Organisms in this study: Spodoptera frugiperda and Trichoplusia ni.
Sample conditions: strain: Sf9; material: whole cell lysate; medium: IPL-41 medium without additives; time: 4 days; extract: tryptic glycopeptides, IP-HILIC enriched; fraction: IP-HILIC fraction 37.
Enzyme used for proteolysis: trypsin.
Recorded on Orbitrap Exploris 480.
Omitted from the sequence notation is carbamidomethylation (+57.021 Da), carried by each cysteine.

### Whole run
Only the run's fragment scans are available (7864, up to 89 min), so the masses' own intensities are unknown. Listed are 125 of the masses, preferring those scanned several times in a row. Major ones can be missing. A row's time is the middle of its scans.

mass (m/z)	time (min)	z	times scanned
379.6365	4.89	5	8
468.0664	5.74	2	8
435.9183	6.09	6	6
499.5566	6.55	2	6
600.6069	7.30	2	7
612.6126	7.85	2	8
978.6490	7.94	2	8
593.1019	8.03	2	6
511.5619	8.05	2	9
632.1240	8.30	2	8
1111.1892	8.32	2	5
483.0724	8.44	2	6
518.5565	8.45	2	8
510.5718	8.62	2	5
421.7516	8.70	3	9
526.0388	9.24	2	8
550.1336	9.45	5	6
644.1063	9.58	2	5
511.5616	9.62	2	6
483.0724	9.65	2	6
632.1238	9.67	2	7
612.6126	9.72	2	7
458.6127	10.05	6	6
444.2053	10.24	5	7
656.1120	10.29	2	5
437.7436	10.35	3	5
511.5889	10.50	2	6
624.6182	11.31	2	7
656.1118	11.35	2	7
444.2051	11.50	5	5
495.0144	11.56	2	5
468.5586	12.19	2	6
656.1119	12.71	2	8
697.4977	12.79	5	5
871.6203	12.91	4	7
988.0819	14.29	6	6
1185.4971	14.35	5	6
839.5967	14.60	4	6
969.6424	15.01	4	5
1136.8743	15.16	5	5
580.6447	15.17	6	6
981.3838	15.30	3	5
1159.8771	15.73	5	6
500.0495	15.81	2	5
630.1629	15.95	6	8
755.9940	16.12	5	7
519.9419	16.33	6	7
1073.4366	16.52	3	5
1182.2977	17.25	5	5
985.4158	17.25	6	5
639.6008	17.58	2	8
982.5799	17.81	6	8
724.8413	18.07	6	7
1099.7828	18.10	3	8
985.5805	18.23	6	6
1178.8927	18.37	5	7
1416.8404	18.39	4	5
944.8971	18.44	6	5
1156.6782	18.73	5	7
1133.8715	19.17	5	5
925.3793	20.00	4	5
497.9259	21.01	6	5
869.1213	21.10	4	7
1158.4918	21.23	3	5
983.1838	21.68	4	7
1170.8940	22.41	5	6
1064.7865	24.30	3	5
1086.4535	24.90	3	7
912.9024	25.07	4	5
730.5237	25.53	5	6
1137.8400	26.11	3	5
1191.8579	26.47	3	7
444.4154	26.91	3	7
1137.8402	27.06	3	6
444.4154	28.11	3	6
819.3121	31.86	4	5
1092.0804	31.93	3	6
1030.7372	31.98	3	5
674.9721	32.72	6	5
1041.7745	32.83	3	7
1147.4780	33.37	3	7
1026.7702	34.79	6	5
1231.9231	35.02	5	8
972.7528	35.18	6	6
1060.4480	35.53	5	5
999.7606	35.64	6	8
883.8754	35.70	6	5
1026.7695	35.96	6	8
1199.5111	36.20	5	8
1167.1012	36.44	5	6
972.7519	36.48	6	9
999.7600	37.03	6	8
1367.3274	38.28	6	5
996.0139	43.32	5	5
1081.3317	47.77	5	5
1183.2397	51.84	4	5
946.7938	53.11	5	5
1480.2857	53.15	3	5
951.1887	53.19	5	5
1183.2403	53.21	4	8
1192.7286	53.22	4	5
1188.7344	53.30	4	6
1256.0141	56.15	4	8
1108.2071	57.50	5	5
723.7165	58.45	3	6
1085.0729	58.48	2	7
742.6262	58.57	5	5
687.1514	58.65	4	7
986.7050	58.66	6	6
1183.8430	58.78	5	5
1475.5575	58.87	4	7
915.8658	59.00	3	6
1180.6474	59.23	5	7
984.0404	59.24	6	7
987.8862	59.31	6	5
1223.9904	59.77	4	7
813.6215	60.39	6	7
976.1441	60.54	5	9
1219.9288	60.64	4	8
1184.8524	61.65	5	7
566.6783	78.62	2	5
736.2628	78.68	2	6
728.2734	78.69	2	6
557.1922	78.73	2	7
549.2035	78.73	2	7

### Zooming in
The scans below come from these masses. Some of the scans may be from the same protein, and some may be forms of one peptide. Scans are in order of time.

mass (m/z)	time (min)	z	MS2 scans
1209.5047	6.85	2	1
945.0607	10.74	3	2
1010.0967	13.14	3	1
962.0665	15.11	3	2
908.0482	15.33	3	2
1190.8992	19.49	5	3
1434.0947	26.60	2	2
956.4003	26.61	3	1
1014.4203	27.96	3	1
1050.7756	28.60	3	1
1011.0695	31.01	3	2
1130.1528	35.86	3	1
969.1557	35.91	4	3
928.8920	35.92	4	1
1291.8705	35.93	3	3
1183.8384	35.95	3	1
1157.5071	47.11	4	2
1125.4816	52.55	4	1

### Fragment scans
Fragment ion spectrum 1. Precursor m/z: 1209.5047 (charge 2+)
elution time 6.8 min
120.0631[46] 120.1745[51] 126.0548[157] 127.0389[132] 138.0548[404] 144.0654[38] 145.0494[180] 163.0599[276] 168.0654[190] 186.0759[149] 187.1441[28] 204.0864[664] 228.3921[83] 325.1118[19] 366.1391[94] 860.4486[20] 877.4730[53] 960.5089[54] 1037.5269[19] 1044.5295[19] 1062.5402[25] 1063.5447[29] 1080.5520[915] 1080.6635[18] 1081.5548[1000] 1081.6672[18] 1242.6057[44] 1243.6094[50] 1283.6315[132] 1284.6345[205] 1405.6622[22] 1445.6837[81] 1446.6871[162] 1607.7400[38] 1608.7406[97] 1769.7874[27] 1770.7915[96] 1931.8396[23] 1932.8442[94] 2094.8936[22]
Peak annotations: no ion series assigned
Leading candidate: not identified

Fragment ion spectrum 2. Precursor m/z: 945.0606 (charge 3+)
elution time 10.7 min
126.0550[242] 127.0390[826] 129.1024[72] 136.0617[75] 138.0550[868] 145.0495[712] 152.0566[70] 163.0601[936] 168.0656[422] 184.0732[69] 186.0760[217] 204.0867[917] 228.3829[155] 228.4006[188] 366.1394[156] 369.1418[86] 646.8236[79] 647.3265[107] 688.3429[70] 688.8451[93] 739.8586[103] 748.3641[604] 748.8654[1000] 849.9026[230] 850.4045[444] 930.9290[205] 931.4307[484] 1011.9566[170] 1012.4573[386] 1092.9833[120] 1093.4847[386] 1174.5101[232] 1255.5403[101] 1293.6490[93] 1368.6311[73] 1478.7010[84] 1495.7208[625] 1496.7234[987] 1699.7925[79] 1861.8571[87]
Peak annotations: no ion series assigned
Leading candidate: no peptide assigned

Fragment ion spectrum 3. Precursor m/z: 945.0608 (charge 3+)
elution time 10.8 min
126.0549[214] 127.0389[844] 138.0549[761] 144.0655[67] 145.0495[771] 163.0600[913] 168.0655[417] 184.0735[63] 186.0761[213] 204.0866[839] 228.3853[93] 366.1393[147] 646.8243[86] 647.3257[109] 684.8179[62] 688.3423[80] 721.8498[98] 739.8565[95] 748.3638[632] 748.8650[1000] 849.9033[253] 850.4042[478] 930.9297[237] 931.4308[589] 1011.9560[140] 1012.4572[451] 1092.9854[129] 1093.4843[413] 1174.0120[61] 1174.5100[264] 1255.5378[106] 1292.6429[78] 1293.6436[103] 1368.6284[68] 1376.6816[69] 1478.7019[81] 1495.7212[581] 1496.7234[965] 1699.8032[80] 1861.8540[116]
Peak annotations: no ion series assigned
Leading candidate: no peptide assigned

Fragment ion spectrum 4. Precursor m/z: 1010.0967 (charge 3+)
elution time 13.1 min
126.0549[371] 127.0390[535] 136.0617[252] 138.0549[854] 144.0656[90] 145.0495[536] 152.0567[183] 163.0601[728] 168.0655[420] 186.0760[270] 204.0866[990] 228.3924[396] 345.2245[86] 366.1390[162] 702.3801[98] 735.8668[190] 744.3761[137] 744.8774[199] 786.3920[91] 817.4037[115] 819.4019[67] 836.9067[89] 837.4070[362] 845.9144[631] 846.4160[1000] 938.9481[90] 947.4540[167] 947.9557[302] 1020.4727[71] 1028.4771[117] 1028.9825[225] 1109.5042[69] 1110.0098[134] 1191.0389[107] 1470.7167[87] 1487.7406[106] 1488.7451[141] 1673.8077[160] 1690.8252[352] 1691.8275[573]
Peak annotations: 345.2245 y3 +GLR; 702.3801 y6 +EVE; 817.4037 y7 +D; 138.0549 HexNAc fragment; 144.0656 HexNAc fragment; 168.0655 HexNAc-2H2O; 186.0760 HexNAc-H2O; 204.0866 HexNAc; 366.1390 HexHexNAc; 744.3761 Y0++; 845.9144 Y1++; 947.4540 Y2++; 1028.4771 Y3++; 1109.5042 Y4++; 1487.7406 Y0; 1690.8252 Y1; 744.8774 Y0++ 13C; 846.4160 Y1++ 13C; 947.9557 Y2++ 13C; 1028.9825 Y3++ 13C; 1110.0098 Y4++ 13C; 1488.7451 Y0 13C; 1691.8275 Y1 13C
Leading candidate: QAN[Glycan:HexNAc2Hex7]QTKDEVEGLR
ID confidence: 0.90
From: SFRICE_023162 (SFRICE_023162, A0A2H1VGF8)

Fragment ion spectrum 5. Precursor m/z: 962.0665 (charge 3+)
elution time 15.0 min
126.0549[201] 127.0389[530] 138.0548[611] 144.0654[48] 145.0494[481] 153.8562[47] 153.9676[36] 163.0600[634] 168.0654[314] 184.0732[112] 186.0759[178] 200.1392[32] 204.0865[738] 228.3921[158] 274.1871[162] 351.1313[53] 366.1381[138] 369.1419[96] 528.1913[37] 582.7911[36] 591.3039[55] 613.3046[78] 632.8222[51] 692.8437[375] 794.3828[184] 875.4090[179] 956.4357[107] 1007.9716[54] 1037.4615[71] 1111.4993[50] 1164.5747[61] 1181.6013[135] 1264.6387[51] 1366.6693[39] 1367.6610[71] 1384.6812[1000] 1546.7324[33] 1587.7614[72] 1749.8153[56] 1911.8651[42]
Peak annotations: 274.1871 y2 +VR; 613.3046 y5 +SHD; 200.1392 a2; 138.0548 HexNAc fragment; 144.0654 HexNAc fragment; 168.0654 HexNAc-2H2O; 186.0759 HexNAc-H2O; 204.0865 HexNAc; 366.1381 HexHexNAc; 528.1913 Hex2HexNAc; 591.3039 Y0++; 692.8437 Y1++; 794.3828 Y2++; 875.4090 Y3++; 956.4357 Y4++; 1037.4615 Y5++; 1181.6013 Y0; 1384.6812 Y1; 1587.7614 Y2; 1749.8153 Y3; 1911.8651 Y4
Leading candidate: NLNN[Glycan:HexNAc2Hex8]ISHDVR
ID confidence: 0.90
From: SFRICE_024302 (SFRICE_024302, A0A2H1WP45)

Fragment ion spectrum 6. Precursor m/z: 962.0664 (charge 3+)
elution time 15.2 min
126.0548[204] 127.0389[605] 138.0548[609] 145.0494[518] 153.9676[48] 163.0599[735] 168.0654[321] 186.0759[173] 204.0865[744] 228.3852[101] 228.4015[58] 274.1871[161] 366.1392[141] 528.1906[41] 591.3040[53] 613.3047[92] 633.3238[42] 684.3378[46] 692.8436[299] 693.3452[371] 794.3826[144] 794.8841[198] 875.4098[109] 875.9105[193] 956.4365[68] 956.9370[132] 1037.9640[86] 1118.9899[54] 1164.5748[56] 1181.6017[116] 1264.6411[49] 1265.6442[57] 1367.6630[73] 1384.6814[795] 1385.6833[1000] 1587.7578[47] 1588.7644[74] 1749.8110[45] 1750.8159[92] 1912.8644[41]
Peak annotations: 274.1871 y2 +VR; 613.3047 y5 +SHD; 138.0548 HexNAc fragment; 168.0654 HexNAc-2H2O; 186.0759 HexNAc-H2O; 204.0865 HexNAc; 366.1392 HexHexNAc; 528.1906 Hex2HexNAc; 591.3040 Y0++; 692.8436 Y1++; 794.3826 Y2++; 875.4098 Y3++; 956.4365 Y4++; 1181.6017 Y0; 1384.6814 Y1; 1587.7578 Y2; 1749.8110 Y3; 693.3452 Y1++ 13C; 794.8841 Y2++ 13C; 875.9105 Y3++ 13C; 956.9370 Y4++ 13C; 1385.6833 Y1 13C; 1588.7644 Y2 13C; 1750.8159 Y3 13C
Leading candidate: NLNN[Glycan:HexNAc2Hex8]ISHDVR
ID confidence: 0.90
From: SFRICE_024302 (SFRICE_024302, A0A2H1WP45)

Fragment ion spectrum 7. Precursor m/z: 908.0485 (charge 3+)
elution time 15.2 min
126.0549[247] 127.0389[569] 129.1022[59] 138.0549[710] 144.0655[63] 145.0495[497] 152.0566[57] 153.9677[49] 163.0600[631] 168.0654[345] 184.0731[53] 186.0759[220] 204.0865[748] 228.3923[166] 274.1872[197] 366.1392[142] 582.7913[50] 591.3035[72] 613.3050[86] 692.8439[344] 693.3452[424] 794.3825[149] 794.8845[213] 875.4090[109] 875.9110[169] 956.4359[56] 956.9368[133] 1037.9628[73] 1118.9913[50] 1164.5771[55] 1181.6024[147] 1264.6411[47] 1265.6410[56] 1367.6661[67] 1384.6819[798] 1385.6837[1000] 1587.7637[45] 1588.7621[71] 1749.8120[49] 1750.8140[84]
Peak annotations: 274.1872 y2 +VR; 613.3050 y5 +SHD; 138.0549 HexNAc fragment; 144.0655 HexNAc fragment; 168.0654 HexNAc-2H2O; 186.0759 HexNAc-H2O; 204.0865 HexNAc; 366.1392 HexHexNAc; 591.3035 Y0++; 692.8439 Y1++; 794.3825 Y2++; 875.4090 Y3++; 956.4359 Y4++; 1181.6024 Y0; 1384.6819 Y1; 1587.7637 Y2; 1749.8120 Y3; 693.3452 Y1++ 13C; 794.8845 Y2++ 13C; 875.9110 Y3++ 13C; 1385.6837 Y1 13C; 1588.7621 Y2 13C; 1750.8140 Y3 13C
Leading candidate: NLNN[Glycan:HexNAc2Hex7]ISHDVR
ID confidence: 0.90
From: SFRICE_024302 (SFRICE_024302, A0A2H1WP45)

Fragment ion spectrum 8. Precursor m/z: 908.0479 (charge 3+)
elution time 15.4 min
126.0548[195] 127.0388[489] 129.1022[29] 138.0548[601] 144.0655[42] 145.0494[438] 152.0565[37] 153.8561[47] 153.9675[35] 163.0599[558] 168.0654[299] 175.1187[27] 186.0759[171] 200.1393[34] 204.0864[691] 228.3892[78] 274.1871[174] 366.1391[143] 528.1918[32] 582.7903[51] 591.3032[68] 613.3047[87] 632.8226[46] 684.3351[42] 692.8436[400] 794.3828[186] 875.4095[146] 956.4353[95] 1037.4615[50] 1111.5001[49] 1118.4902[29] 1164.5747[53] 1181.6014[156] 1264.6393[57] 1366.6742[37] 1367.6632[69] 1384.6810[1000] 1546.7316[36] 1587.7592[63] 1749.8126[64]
Peak annotations: 175.1187 y1 +R; 274.1871 y2 +V; 613.3047 y5 +SHD; 200.1393 a2; 138.0548 HexNAc fragment; 144.0655 HexNAc fragment; 168.0654 HexNAc-2H2O; 186.0759 HexNAc-H2O; 204.0864 HexNAc; 366.1391 HexHexNAc; 528.1918 Hex2HexNAc; 591.3032 Y0++; 692.8436 Y1++; 794.3828 Y2++; 875.4095 Y3++; 956.4353 Y4++; 1037.4615 Y5++; 1181.6014 Y0; 1384.6810 Y1; 1587.7592 Y2; 1749.8126 Y3
Leading candidate: NLNN[Glycan:HexNAc2Hex7]ISHDVR
ID confidence: 0.90
From: SFRICE_024302 (SFRICE_024302, A0A2H1WP45)

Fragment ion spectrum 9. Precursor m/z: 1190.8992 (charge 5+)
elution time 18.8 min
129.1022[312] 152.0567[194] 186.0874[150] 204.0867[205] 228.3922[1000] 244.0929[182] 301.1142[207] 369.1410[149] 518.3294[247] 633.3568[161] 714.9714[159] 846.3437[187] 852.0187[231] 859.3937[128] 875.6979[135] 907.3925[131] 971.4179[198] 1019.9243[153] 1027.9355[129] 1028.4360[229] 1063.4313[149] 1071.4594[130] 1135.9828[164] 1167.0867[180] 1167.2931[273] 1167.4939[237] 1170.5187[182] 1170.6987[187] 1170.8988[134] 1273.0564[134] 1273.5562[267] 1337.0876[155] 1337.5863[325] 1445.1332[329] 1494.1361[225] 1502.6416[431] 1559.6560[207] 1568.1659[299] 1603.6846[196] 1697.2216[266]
Peak annotations: no ion series assigned
Leading candidate: no confident match

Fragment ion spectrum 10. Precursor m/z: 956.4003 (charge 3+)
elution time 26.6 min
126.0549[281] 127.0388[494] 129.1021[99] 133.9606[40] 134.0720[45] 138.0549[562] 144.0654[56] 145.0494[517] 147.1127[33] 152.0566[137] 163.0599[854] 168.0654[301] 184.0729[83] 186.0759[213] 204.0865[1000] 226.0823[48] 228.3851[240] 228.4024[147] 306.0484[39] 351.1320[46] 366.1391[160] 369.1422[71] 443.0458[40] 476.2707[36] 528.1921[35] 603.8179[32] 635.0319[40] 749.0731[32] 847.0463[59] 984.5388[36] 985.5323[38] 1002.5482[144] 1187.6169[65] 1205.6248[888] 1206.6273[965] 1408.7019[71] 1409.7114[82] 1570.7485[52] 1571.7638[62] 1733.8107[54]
Peak annotations: 147.1127 y1 +K; 476.2707 y4 +TLD; 129.1021 y1-H2O; 138.0549 HexNAc fragment; 144.0654 HexNAc fragment; 168.0654 HexNAc-2H2O; 186.0759 HexNAc-H2O; 204.0865 HexNAc; 366.1391 HexHexNAc; 528.1921 Hex2HexNAc; 1002.5482 Y0; 1205.6248 Y1; 1408.7019 Y2; 1570.7485 Y3; 1206.6273 Y1 13C; 1409.7114 Y2 13C; 1571.7638 Y3 13C
Leading candidate: EALN[Glycan:HexNAc2Hex9]VTLDK
ID confidence: 0.90
From: SFRICE_000926 (SFRICE_000926, A0A2H1W1S7)

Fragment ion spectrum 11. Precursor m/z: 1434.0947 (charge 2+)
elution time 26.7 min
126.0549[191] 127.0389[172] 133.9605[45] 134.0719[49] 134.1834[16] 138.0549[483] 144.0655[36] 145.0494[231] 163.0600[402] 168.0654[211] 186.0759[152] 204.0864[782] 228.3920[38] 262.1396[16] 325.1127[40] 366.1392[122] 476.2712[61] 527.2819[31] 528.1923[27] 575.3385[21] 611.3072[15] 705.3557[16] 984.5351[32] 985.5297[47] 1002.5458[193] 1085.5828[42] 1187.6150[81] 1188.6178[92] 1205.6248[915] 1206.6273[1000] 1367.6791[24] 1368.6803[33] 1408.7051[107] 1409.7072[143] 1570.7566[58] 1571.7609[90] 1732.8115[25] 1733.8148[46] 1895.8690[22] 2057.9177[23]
Peak annotations: 262.1396 y2 +DK; 476.2712 y4 +TL; 575.3385 y5 +V; 527.2819 b5; 611.3072 b6-NH3; 138.0549 HexNAc fragment; 144.0655 HexNAc fragment; 168.0654 HexNAc-2H2O; 186.0759 HexNAc-H2O; 204.0864 HexNAc; 366.1392 HexHexNAc; 528.1923 Hex2HexNAc; 1002.5458 Y0; 1205.6248 Y1; 1408.7051 Y2; 1570.7566 Y3; 1732.8115 Y4; 1206.6273 Y1 13C; 1409.7072 Y2 13C; 1571.7609 Y3 13C; 1733.8148 Y4 13C
Leading candidate: EALN[Glycan:HexNAc2Hex9]VTLDK
ID confidence: 0.90
From: SFRICE_000926 (SFRICE_000926, A0A2H1W1S7)

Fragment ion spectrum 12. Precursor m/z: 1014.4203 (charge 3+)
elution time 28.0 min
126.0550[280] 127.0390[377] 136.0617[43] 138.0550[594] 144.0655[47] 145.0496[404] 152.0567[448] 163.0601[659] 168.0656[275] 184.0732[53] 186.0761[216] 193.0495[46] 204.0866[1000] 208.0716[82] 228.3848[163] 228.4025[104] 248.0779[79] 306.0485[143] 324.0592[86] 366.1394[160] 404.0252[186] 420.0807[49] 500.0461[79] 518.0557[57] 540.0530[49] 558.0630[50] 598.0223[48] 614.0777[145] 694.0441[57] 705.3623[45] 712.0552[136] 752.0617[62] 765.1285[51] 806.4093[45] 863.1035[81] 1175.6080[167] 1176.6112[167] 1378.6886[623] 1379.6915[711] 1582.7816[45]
Peak annotations: 705.3623 y6; 806.4093 y7 +T; 138.0550 HexNAc fragment; 144.0655 HexNAc fragment; 168.0656 HexNAc-2H2O; 186.0761 HexNAc-H2O; 204.0866 HexNAc; 366.1394 HexHexNAc; 1175.6080 Y0; 1378.6886 Y1; 1176.6112 Y0 13C; 1379.6915 Y1 13C
Leading candidate: AAN[Glycan:HexNAc2Hex9]LTLEMANK isolated at M+1
ID confidence: 0.90
From: SFRICE_023162 (SFRICE_023162, A0A2H1VGF8)

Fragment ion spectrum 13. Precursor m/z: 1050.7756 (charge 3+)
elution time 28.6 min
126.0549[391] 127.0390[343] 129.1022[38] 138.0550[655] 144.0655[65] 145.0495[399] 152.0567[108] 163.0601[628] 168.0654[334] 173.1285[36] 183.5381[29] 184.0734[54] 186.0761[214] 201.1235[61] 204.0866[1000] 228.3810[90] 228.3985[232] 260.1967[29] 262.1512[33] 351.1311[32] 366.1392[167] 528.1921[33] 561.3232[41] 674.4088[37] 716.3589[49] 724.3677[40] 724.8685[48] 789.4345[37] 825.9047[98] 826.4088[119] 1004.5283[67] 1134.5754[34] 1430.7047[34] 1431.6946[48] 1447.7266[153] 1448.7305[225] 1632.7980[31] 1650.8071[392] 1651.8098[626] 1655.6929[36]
Peak annotations: 260.1967 y2 +LK; 561.3232 y5 +TAE; 674.4088 y6 +L; 789.4345 y7 +D; 1004.5283 y9 +SQ; 201.1235 b2 +VT; 129.1022 y1-H2O; 173.1285 a2; 138.0550 HexNAc fragment; 144.0655 HexNAc fragment; 168.0654 HexNAc-2H2O; 186.0761 HexNAc-H2O; 204.0866 HexNAc; 366.1392 HexHexNAc; 528.1921 Hex2HexNAc; 724.3677 Y0++; 825.9047 Y1++; 1447.7266 Y0; 1650.8071 Y1; 724.8685 Y0++ 13C; 826.4088 Y1++ 13C; 1448.7305 Y0 13C; 1651.8098 Y1 13C
Leading candidate: VTN[Glycan:HexNAc2Hex8]ESQDLTAELK
ID confidence: 0.90
From: SFRICE_023162 (SFRICE_023162, A0A2H1VGF8)

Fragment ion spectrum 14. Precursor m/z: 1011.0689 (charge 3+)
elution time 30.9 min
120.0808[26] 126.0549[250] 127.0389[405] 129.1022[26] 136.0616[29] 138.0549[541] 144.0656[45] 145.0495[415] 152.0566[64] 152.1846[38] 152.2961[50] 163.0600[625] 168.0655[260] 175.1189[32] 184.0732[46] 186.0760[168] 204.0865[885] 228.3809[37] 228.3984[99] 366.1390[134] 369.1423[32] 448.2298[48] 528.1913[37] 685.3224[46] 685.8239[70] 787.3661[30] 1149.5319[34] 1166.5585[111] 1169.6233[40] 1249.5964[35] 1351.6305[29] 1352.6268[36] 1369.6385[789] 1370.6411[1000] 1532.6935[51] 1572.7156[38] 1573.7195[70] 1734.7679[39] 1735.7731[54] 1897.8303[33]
Peak annotations: 175.1189 y1 +R; 448.2298 y3 +SW; 138.0549 HexNAc fragment; 144.0656 HexNAc fragment; 168.0655 HexNAc-2H2O; 186.0760 HexNAc-H2O; 204.0865 HexNAc; 366.1390 HexHexNAc; 528.1913 Hex2HexNAc; 685.3224 Y1++; 1166.5585 Y0; 1369.6385 Y1; 1572.7156 Y2; 1734.7679 Y3; 120.0808 imm(F); 685.8239 Y1++ 13C; 1370.6411 Y1 13C; 1573.7195 Y2 13C; 1735.7731 Y3 13C
Leading candidate: FTQIN[Glycan:HexNAc2Hex9]DSWR
ID confidence: 0.90
From: Mannosyltransferase (LOC118275590, A0A9R0DDR4)

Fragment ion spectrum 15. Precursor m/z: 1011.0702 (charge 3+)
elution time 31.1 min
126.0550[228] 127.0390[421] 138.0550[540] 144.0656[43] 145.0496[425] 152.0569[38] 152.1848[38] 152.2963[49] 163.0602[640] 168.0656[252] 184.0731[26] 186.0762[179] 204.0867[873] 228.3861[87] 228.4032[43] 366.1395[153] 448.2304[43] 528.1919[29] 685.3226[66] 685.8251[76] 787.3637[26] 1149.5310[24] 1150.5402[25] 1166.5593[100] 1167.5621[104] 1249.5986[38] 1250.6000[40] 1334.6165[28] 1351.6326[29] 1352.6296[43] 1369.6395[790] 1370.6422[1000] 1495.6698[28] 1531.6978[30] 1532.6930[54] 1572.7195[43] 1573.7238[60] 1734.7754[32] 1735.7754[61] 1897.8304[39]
Peak annotations: no ion series assigned
Leading candidate: unassigned

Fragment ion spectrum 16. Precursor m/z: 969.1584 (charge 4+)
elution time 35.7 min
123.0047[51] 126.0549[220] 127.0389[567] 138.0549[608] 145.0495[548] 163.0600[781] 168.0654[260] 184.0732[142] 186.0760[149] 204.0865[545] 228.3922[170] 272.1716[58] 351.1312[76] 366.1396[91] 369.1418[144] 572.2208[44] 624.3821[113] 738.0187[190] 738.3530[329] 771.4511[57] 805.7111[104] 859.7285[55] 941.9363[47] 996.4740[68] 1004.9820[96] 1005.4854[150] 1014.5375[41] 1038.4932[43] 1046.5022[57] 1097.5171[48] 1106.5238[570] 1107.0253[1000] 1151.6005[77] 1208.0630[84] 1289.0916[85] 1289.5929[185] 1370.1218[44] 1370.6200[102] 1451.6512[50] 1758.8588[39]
Peak annotations: 272.1716 y2 +PR; 624.3821 y6; 771.4511 y7 +F; 1014.5375 y9 +NE; 1151.6005 y10 +H; 138.0549 HexNAc fragment; 168.0654 HexNAc-2H2O; 186.0760 HexNAc-H2O; 204.0865 HexNAc; 366.1396 HexHexNAc; 738.0187 Y1+++; 805.7111 Y2+++; 859.7285 Y3+++; 1004.9820 Y0++; 1106.5238 Y1++; 1208.0630 Y2++; 1289.0916 Y3++; 1370.1218 Y4++; 738.3530 Y1+++ 13C; 1005.4854 Y0++ 13C; 1107.0253 Y1++ 13C; 1289.5929 Y3++ 13C; 1370.6200 Y4++ 13C
Leading candidate: HN[Glycan:HexNAc2Hex9]LSQYDHNEFPGVVPR
ID confidence: 0.90
From: Mannosyltransferase (LOC118275590, A0A9R0DDR4)

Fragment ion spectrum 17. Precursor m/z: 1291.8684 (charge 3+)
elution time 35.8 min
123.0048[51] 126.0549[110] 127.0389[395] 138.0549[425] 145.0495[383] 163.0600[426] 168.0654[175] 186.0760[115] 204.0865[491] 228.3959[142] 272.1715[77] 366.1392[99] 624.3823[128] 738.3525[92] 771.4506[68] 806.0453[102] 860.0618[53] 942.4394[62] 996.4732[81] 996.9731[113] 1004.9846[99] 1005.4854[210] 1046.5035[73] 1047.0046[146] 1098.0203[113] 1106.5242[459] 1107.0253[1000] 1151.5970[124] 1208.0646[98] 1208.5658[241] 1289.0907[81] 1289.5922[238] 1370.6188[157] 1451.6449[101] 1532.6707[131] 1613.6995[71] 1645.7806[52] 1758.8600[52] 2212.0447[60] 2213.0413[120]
Peak annotations: 272.1715 y2 +PR; 624.3823 y6; 771.4506 y7 +F; 1151.5970 y10 +HNE; 138.0549 HexNAc fragment; 168.0654 HexNAc-2H2O; 186.0760 HexNAc-H2O; 204.0865 HexNAc; 366.1392 HexHexNAc; 1004.9846 Y0++; 1106.5242 Y1++; 1208.0646 Y2++; 1289.0907 Y3++; 2212.0447 Y1; 1005.4854 Y0++ 13C; 1107.0253 Y1++ 13C; 1208.5658 Y2++ 13C; 1289.5922 Y3++ 13C; 2213.0413 Y1 13C
Leading candidate: HN[Glycan:HexNAc2Hex9]LSQYDHNEFPGVVPR
ID confidence: 0.90
From: Mannosyltransferase (LOC118275590, A0A9R0DDR4)

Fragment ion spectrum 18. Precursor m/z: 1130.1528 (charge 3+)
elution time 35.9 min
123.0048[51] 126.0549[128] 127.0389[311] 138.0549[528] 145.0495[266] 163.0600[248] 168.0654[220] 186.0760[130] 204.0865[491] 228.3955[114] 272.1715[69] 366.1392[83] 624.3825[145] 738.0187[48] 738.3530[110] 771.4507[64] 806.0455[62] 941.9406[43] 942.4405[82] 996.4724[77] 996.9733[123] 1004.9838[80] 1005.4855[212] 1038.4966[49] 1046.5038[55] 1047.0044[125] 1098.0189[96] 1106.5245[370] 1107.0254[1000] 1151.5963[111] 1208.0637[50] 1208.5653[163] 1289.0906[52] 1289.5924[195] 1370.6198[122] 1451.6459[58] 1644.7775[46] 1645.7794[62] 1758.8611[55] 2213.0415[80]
Peak annotations: 272.1715 y2 +PR; 624.3825 y6; 771.4507 y7 +F; 1151.5963 y10 +HNE; 1644.7775 y14; 138.0549 HexNAc fragment; 168.0654 HexNAc-2H2O; 186.0760 HexNAc-H2O; 204.0865 HexNAc; 366.1392 HexHexNAc; 738.0187 Y1+++; 1004.9838 Y0++; 1106.5245 Y1++; 1208.0637 Y2++; 1289.0906 Y3++; 738.3530 Y1+++ 13C; 1005.4855 Y0++ 13C; 1107.0254 Y1++ 13C; 1208.5653 Y2++ 13C; 1289.5924 Y3++ 13C; 1645.7794 y14 13C
Leading candidate: HN[Glycan:HexNAc2Hex6]LSQYDHNEFPGVVPR isolated at M+1
ID confidence: 0.90
From: Mannosyltransferase (LOC118275590, A0A9R0DDR4)

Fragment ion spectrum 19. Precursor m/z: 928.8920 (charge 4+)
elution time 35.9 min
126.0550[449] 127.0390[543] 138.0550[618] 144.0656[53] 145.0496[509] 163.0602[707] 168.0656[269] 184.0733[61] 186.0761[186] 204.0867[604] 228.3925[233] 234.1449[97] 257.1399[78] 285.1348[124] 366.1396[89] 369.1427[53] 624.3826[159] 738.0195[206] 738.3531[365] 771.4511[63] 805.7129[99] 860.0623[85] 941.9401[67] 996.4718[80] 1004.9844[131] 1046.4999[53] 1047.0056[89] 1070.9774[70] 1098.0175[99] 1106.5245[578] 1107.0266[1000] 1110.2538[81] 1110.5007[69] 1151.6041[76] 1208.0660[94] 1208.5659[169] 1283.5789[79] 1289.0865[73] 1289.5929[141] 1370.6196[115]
Peak annotations: no ion series assigned
Leading candidate: no confident match

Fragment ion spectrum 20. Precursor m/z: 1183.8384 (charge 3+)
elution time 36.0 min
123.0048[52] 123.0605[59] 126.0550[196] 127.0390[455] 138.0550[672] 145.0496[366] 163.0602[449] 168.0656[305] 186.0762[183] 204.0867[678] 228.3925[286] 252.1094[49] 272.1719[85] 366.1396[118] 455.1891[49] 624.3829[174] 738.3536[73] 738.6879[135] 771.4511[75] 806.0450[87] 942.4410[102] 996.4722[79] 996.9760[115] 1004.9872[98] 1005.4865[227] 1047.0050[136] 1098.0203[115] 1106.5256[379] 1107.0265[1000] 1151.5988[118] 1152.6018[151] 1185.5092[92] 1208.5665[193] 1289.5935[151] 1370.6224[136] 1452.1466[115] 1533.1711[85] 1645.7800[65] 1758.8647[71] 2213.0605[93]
Peak annotations: 272.1719 y2 +PR; 624.3829 y6; 771.4511 y7 +F; 1151.5988 y10 +HNE; 252.1094 b2 +HN; 138.0550 HexNAc fragment; 168.0656 HexNAc-2H2O; 186.0762 HexNAc-H2O; 204.0867 HexNAc; 366.1396 HexHexNAc; 1004.9872 Y0++; 1106.5256 Y1++; 1005.4865 Y0++ 13C; 1152.6018 y10 13C
Leading candidate: HN[Glycan:HexNAc2Hex7]LSQYDHNEFPGVVPR
ID confidence: 0.90
From: Mannosyltransferase (LOC118275590, A0A9R0DDR4)

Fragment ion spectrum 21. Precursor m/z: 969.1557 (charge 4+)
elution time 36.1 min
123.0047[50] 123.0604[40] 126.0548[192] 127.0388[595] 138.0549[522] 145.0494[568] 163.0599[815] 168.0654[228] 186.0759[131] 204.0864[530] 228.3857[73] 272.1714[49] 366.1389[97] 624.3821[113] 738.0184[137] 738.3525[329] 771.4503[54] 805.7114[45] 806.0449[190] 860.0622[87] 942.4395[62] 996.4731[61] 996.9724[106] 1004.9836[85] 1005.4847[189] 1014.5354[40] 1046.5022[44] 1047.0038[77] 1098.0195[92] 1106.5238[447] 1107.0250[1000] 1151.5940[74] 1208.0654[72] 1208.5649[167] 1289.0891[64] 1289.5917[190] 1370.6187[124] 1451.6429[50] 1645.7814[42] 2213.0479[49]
Peak annotations: 272.1714 y2 +PR; 624.3821 y6; 771.4503 y7 +F; 1014.5354 y9 +NE; 1151.5940 y10 +H; 138.0549 HexNAc fragment; 168.0654 HexNAc-2H2O; 186.0759 HexNAc-H2O; 204.0864 HexNAc; 366.1389 HexHexNAc; 738.0184 Y1+++; 805.7114 Y2+++; 1004.9836 Y0++; 1106.5238 Y1++; 1208.0654 Y2++; 1289.0891 Y3++; 738.3525 Y1+++ 13C; 1005.4847 Y0++ 13C; 1107.0250 Y1++ 13C; 1208.5649 Y2++ 13C; 1289.5917 Y3++ 13C
Leading candidate: HN[Glycan:HexNAc2Hex9]LSQYDHNEFPGVVPR
ID confidence: 0.90
From: Mannosyltransferase (LOC118275590, A0A9R0DDR4)

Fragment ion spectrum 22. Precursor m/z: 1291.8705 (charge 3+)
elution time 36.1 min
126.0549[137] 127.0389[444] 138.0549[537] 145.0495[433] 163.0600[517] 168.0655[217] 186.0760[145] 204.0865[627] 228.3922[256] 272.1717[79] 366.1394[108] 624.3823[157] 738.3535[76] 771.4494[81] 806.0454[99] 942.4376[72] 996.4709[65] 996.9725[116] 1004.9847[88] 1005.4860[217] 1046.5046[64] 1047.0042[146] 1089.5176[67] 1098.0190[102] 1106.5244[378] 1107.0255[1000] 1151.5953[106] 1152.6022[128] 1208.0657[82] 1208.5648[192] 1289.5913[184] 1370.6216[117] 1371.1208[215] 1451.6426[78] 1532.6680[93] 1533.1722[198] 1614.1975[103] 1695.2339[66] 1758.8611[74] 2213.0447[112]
Peak annotations: 272.1717 y2 +PR; 624.3823 y6; 771.4494 y7 +F; 1151.5953 y10 +HNE; 138.0549 HexNAc fragment; 168.0655 HexNAc-2H2O; 186.0760 HexNAc-H2O; 204.0865 HexNAc; 366.1394 HexHexNAc; 1004.9847 Y0++; 1106.5244 Y1++; 1208.0657 Y2++; 1152.6022 y10 13C; 1208.5648 Y2++ 13C
Leading candidate: HN[Glycan:HexNAc2Hex9]LSQYDHNEFPGVVPR
ID confidence: 0.90
From: Mannosyltransferase (LOC118275590, A0A9R0DDR4)

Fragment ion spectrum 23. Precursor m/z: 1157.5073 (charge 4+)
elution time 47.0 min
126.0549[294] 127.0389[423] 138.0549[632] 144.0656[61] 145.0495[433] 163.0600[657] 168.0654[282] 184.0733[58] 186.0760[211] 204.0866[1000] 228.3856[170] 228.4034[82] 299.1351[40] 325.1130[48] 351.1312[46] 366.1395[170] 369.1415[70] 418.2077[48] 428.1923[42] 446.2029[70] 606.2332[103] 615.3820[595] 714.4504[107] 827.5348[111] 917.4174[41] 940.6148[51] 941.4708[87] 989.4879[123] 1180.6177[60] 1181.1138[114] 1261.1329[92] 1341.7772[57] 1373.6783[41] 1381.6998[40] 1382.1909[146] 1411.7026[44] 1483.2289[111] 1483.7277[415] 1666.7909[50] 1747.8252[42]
Peak annotations: no ion series assigned
Leading candidate: unidentified

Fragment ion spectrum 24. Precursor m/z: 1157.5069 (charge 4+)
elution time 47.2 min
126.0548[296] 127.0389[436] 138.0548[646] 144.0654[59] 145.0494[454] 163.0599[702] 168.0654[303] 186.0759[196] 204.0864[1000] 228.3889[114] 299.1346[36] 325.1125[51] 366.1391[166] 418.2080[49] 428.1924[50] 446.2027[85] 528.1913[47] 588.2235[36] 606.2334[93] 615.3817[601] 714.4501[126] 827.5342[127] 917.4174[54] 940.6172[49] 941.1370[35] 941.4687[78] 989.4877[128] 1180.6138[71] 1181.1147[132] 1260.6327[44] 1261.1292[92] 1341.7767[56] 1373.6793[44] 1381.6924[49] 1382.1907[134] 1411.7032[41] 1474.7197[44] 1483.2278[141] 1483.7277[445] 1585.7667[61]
Peak annotations: 615.3817 y6; 714.4501 y7 +V; 827.5342 y8 +L; 940.6172 y9 +I; 1341.7767 y13; 1261.1292 y24++; 299.1346 b4; 446.2027 b5 +F; 606.2334 b6 +C; 917.4174 b9 +PTI; 428.1924 b5-H2O; 588.2235 b6-H2O; 418.2080 a5; 138.0548 HexNAc fragment; 144.0654 HexNAc fragment; 168.0654 HexNAc-2H2O; 186.0759 HexNAc-H2O; 204.0864 HexNAc; 366.1391 HexHexNAc; 528.1913 Hex2HexNAc; 1381.6924 Y0++; 1483.2278 Y1++; 1382.1907 Y0++ 13C; 1483.7277 Y1++ 13C
Leading candidate: SGPGFCPTIN[Glycan:HexNAc2Hex9]STSDGTNEILVPSGVKK
ID confidence: 0.90
From: SFRICE_024302 (SFRICE_024302, A0A2H1WP45)

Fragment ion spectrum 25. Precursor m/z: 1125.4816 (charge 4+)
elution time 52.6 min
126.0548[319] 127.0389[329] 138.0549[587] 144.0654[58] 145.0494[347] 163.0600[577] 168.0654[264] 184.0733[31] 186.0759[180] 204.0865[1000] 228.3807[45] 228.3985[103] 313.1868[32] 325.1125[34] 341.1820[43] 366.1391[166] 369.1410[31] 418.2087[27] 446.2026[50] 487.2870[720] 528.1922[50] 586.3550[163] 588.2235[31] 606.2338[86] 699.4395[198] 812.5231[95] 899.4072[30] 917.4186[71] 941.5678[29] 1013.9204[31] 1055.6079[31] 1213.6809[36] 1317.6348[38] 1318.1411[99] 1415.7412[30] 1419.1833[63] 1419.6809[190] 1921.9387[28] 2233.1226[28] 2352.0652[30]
Peak annotations: 487.2870 y5; 586.3550 y6 +V; 699.4395 y7 +L; 812.5231 y8 +I; 941.5678 y9 +E; 1055.6079 y10 +N; 1213.6809 y12 +GT; 1415.7412 y14 +SD; 446.2026 b5; 606.2338 b6 +C; 917.4186 b9 +PTI; 588.2235 b6-H2O; 899.4072 b9-H2O; 418.2087 a5; 138.0549 HexNAc fragment; 144.0654 HexNAc fragment; 168.0654 HexNAc-2H2O; 186.0759 HexNAc-H2O; 204.0865 HexNAc; 366.1391 HexHexNAc; 528.1922 Hex2HexNAc; 1317.6348 Y0++; 1419.1833 Y1++; 341.1820 internal VPSG; 1318.1411 Y0++ 13C; 1419.6809 Y1++ 13C
Leading candidate: SGPGFCPTIN[Glycan:HexNAc2Hex9]STSDGTNEILVPSGVK
ID confidence: 0.90
From: SFRICE_024302 (SFRICE_024302, A0A2H1WP45)

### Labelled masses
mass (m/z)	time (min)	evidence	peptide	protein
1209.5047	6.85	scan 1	not assigned	-
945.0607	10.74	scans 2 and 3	not assigned	-
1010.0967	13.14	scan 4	QAN[Glycan:HexNAc2Hex7]QTKDEVEGLR	SFRICE_023162 (A0A2H1VGF8)
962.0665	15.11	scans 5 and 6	NLNN[Glycan:HexNAc2Hex8]ISHDVR	SFRICE_024302 (A0A2H1WP45)
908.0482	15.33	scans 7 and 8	NLNN[Glycan:HexNAc2Hex7]ISHDVR	SFRICE_024302 (A0A2H1WP45)
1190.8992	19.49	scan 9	not assigned	-
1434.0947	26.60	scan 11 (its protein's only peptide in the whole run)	EALN[Glycan:HexNAc2Hex9]VTLDK	SFRICE_000926 (A0A2H1W1S7) (rests on one peptide)
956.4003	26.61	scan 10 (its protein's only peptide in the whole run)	EALN[Glycan:HexNAc2Hex9]VTLDK	SFRICE_000926 (A0A2H1W1S7) (rests on one peptide)
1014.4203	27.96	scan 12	AAN[Glycan:HexNAc2Hex9]LTLEMANK isolated at M+1	SFRICE_023162 (A0A2H1VGF8)
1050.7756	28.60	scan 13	VTN[Glycan:HexNAc2Hex8]ESQDLTAELK	SFRICE_023162 (A0A2H1VGF8)
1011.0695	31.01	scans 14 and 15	FTQIN[Glycan:HexNAc2Hex9]DSWR	Mannosyltransferase (A0A9R0DDR4)
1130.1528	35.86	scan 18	HN[Glycan:HexNAc2Hex6]LSQYDHNEFPGVVPR isolated at M+1	Mannosyltransferase (A0A9R0DDR4)
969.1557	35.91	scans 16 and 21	HN[Glycan:HexNAc2Hex9]LSQYDHNEFPGVVPR	Mannosyltransferase (A0A9R0DDR4)
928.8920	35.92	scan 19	not assigned	-
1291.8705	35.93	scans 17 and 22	HN[Glycan:HexNAc2Hex9]LSQYDHNEFPGVVPR	Mannosyltransferase (A0A9R0DDR4)
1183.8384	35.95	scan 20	HN[Glycan:HexNAc2Hex7]LSQYDHNEFPGVVPR	Mannosyltransferase (A0A9R0DDR4)
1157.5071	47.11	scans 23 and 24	SGPGFCPTIN[Glycan:HexNAc2Hex9]STSDGTNEILVPSGVKK	SFRICE_024302 (A0A2H1WP45)
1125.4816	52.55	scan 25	SGPGFCPTIN[Glycan:HexNAc2Hex9]STSDGTNEILVPSGVK	SFRICE_024302 (A0A2H1WP45)

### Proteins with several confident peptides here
- Scans 4, 12 and 13: 3 peptides of SFRICE_023162 (SFRICE_023162, A0A2H1VGF8). These scans cover residues 1526-1538, 1614-1624 and 1670-1682 of its 2055 residues.
- Scans 5, 6, 7, 8, 24 and 25: 3 peptides of SFRICE_024302 (SFRICE_024302, A0A2H1WP45). These scans cover residues 194-203 and 753-779 of its 1968 residues.
- Scans 14, 16, 17, 18, 20, 21 and 22: 2 peptides of Mannosyltransferase (LOC118275590, A0A9R0DDR4). These scans cover residues 38-54 and 394-402 of its 769 residues.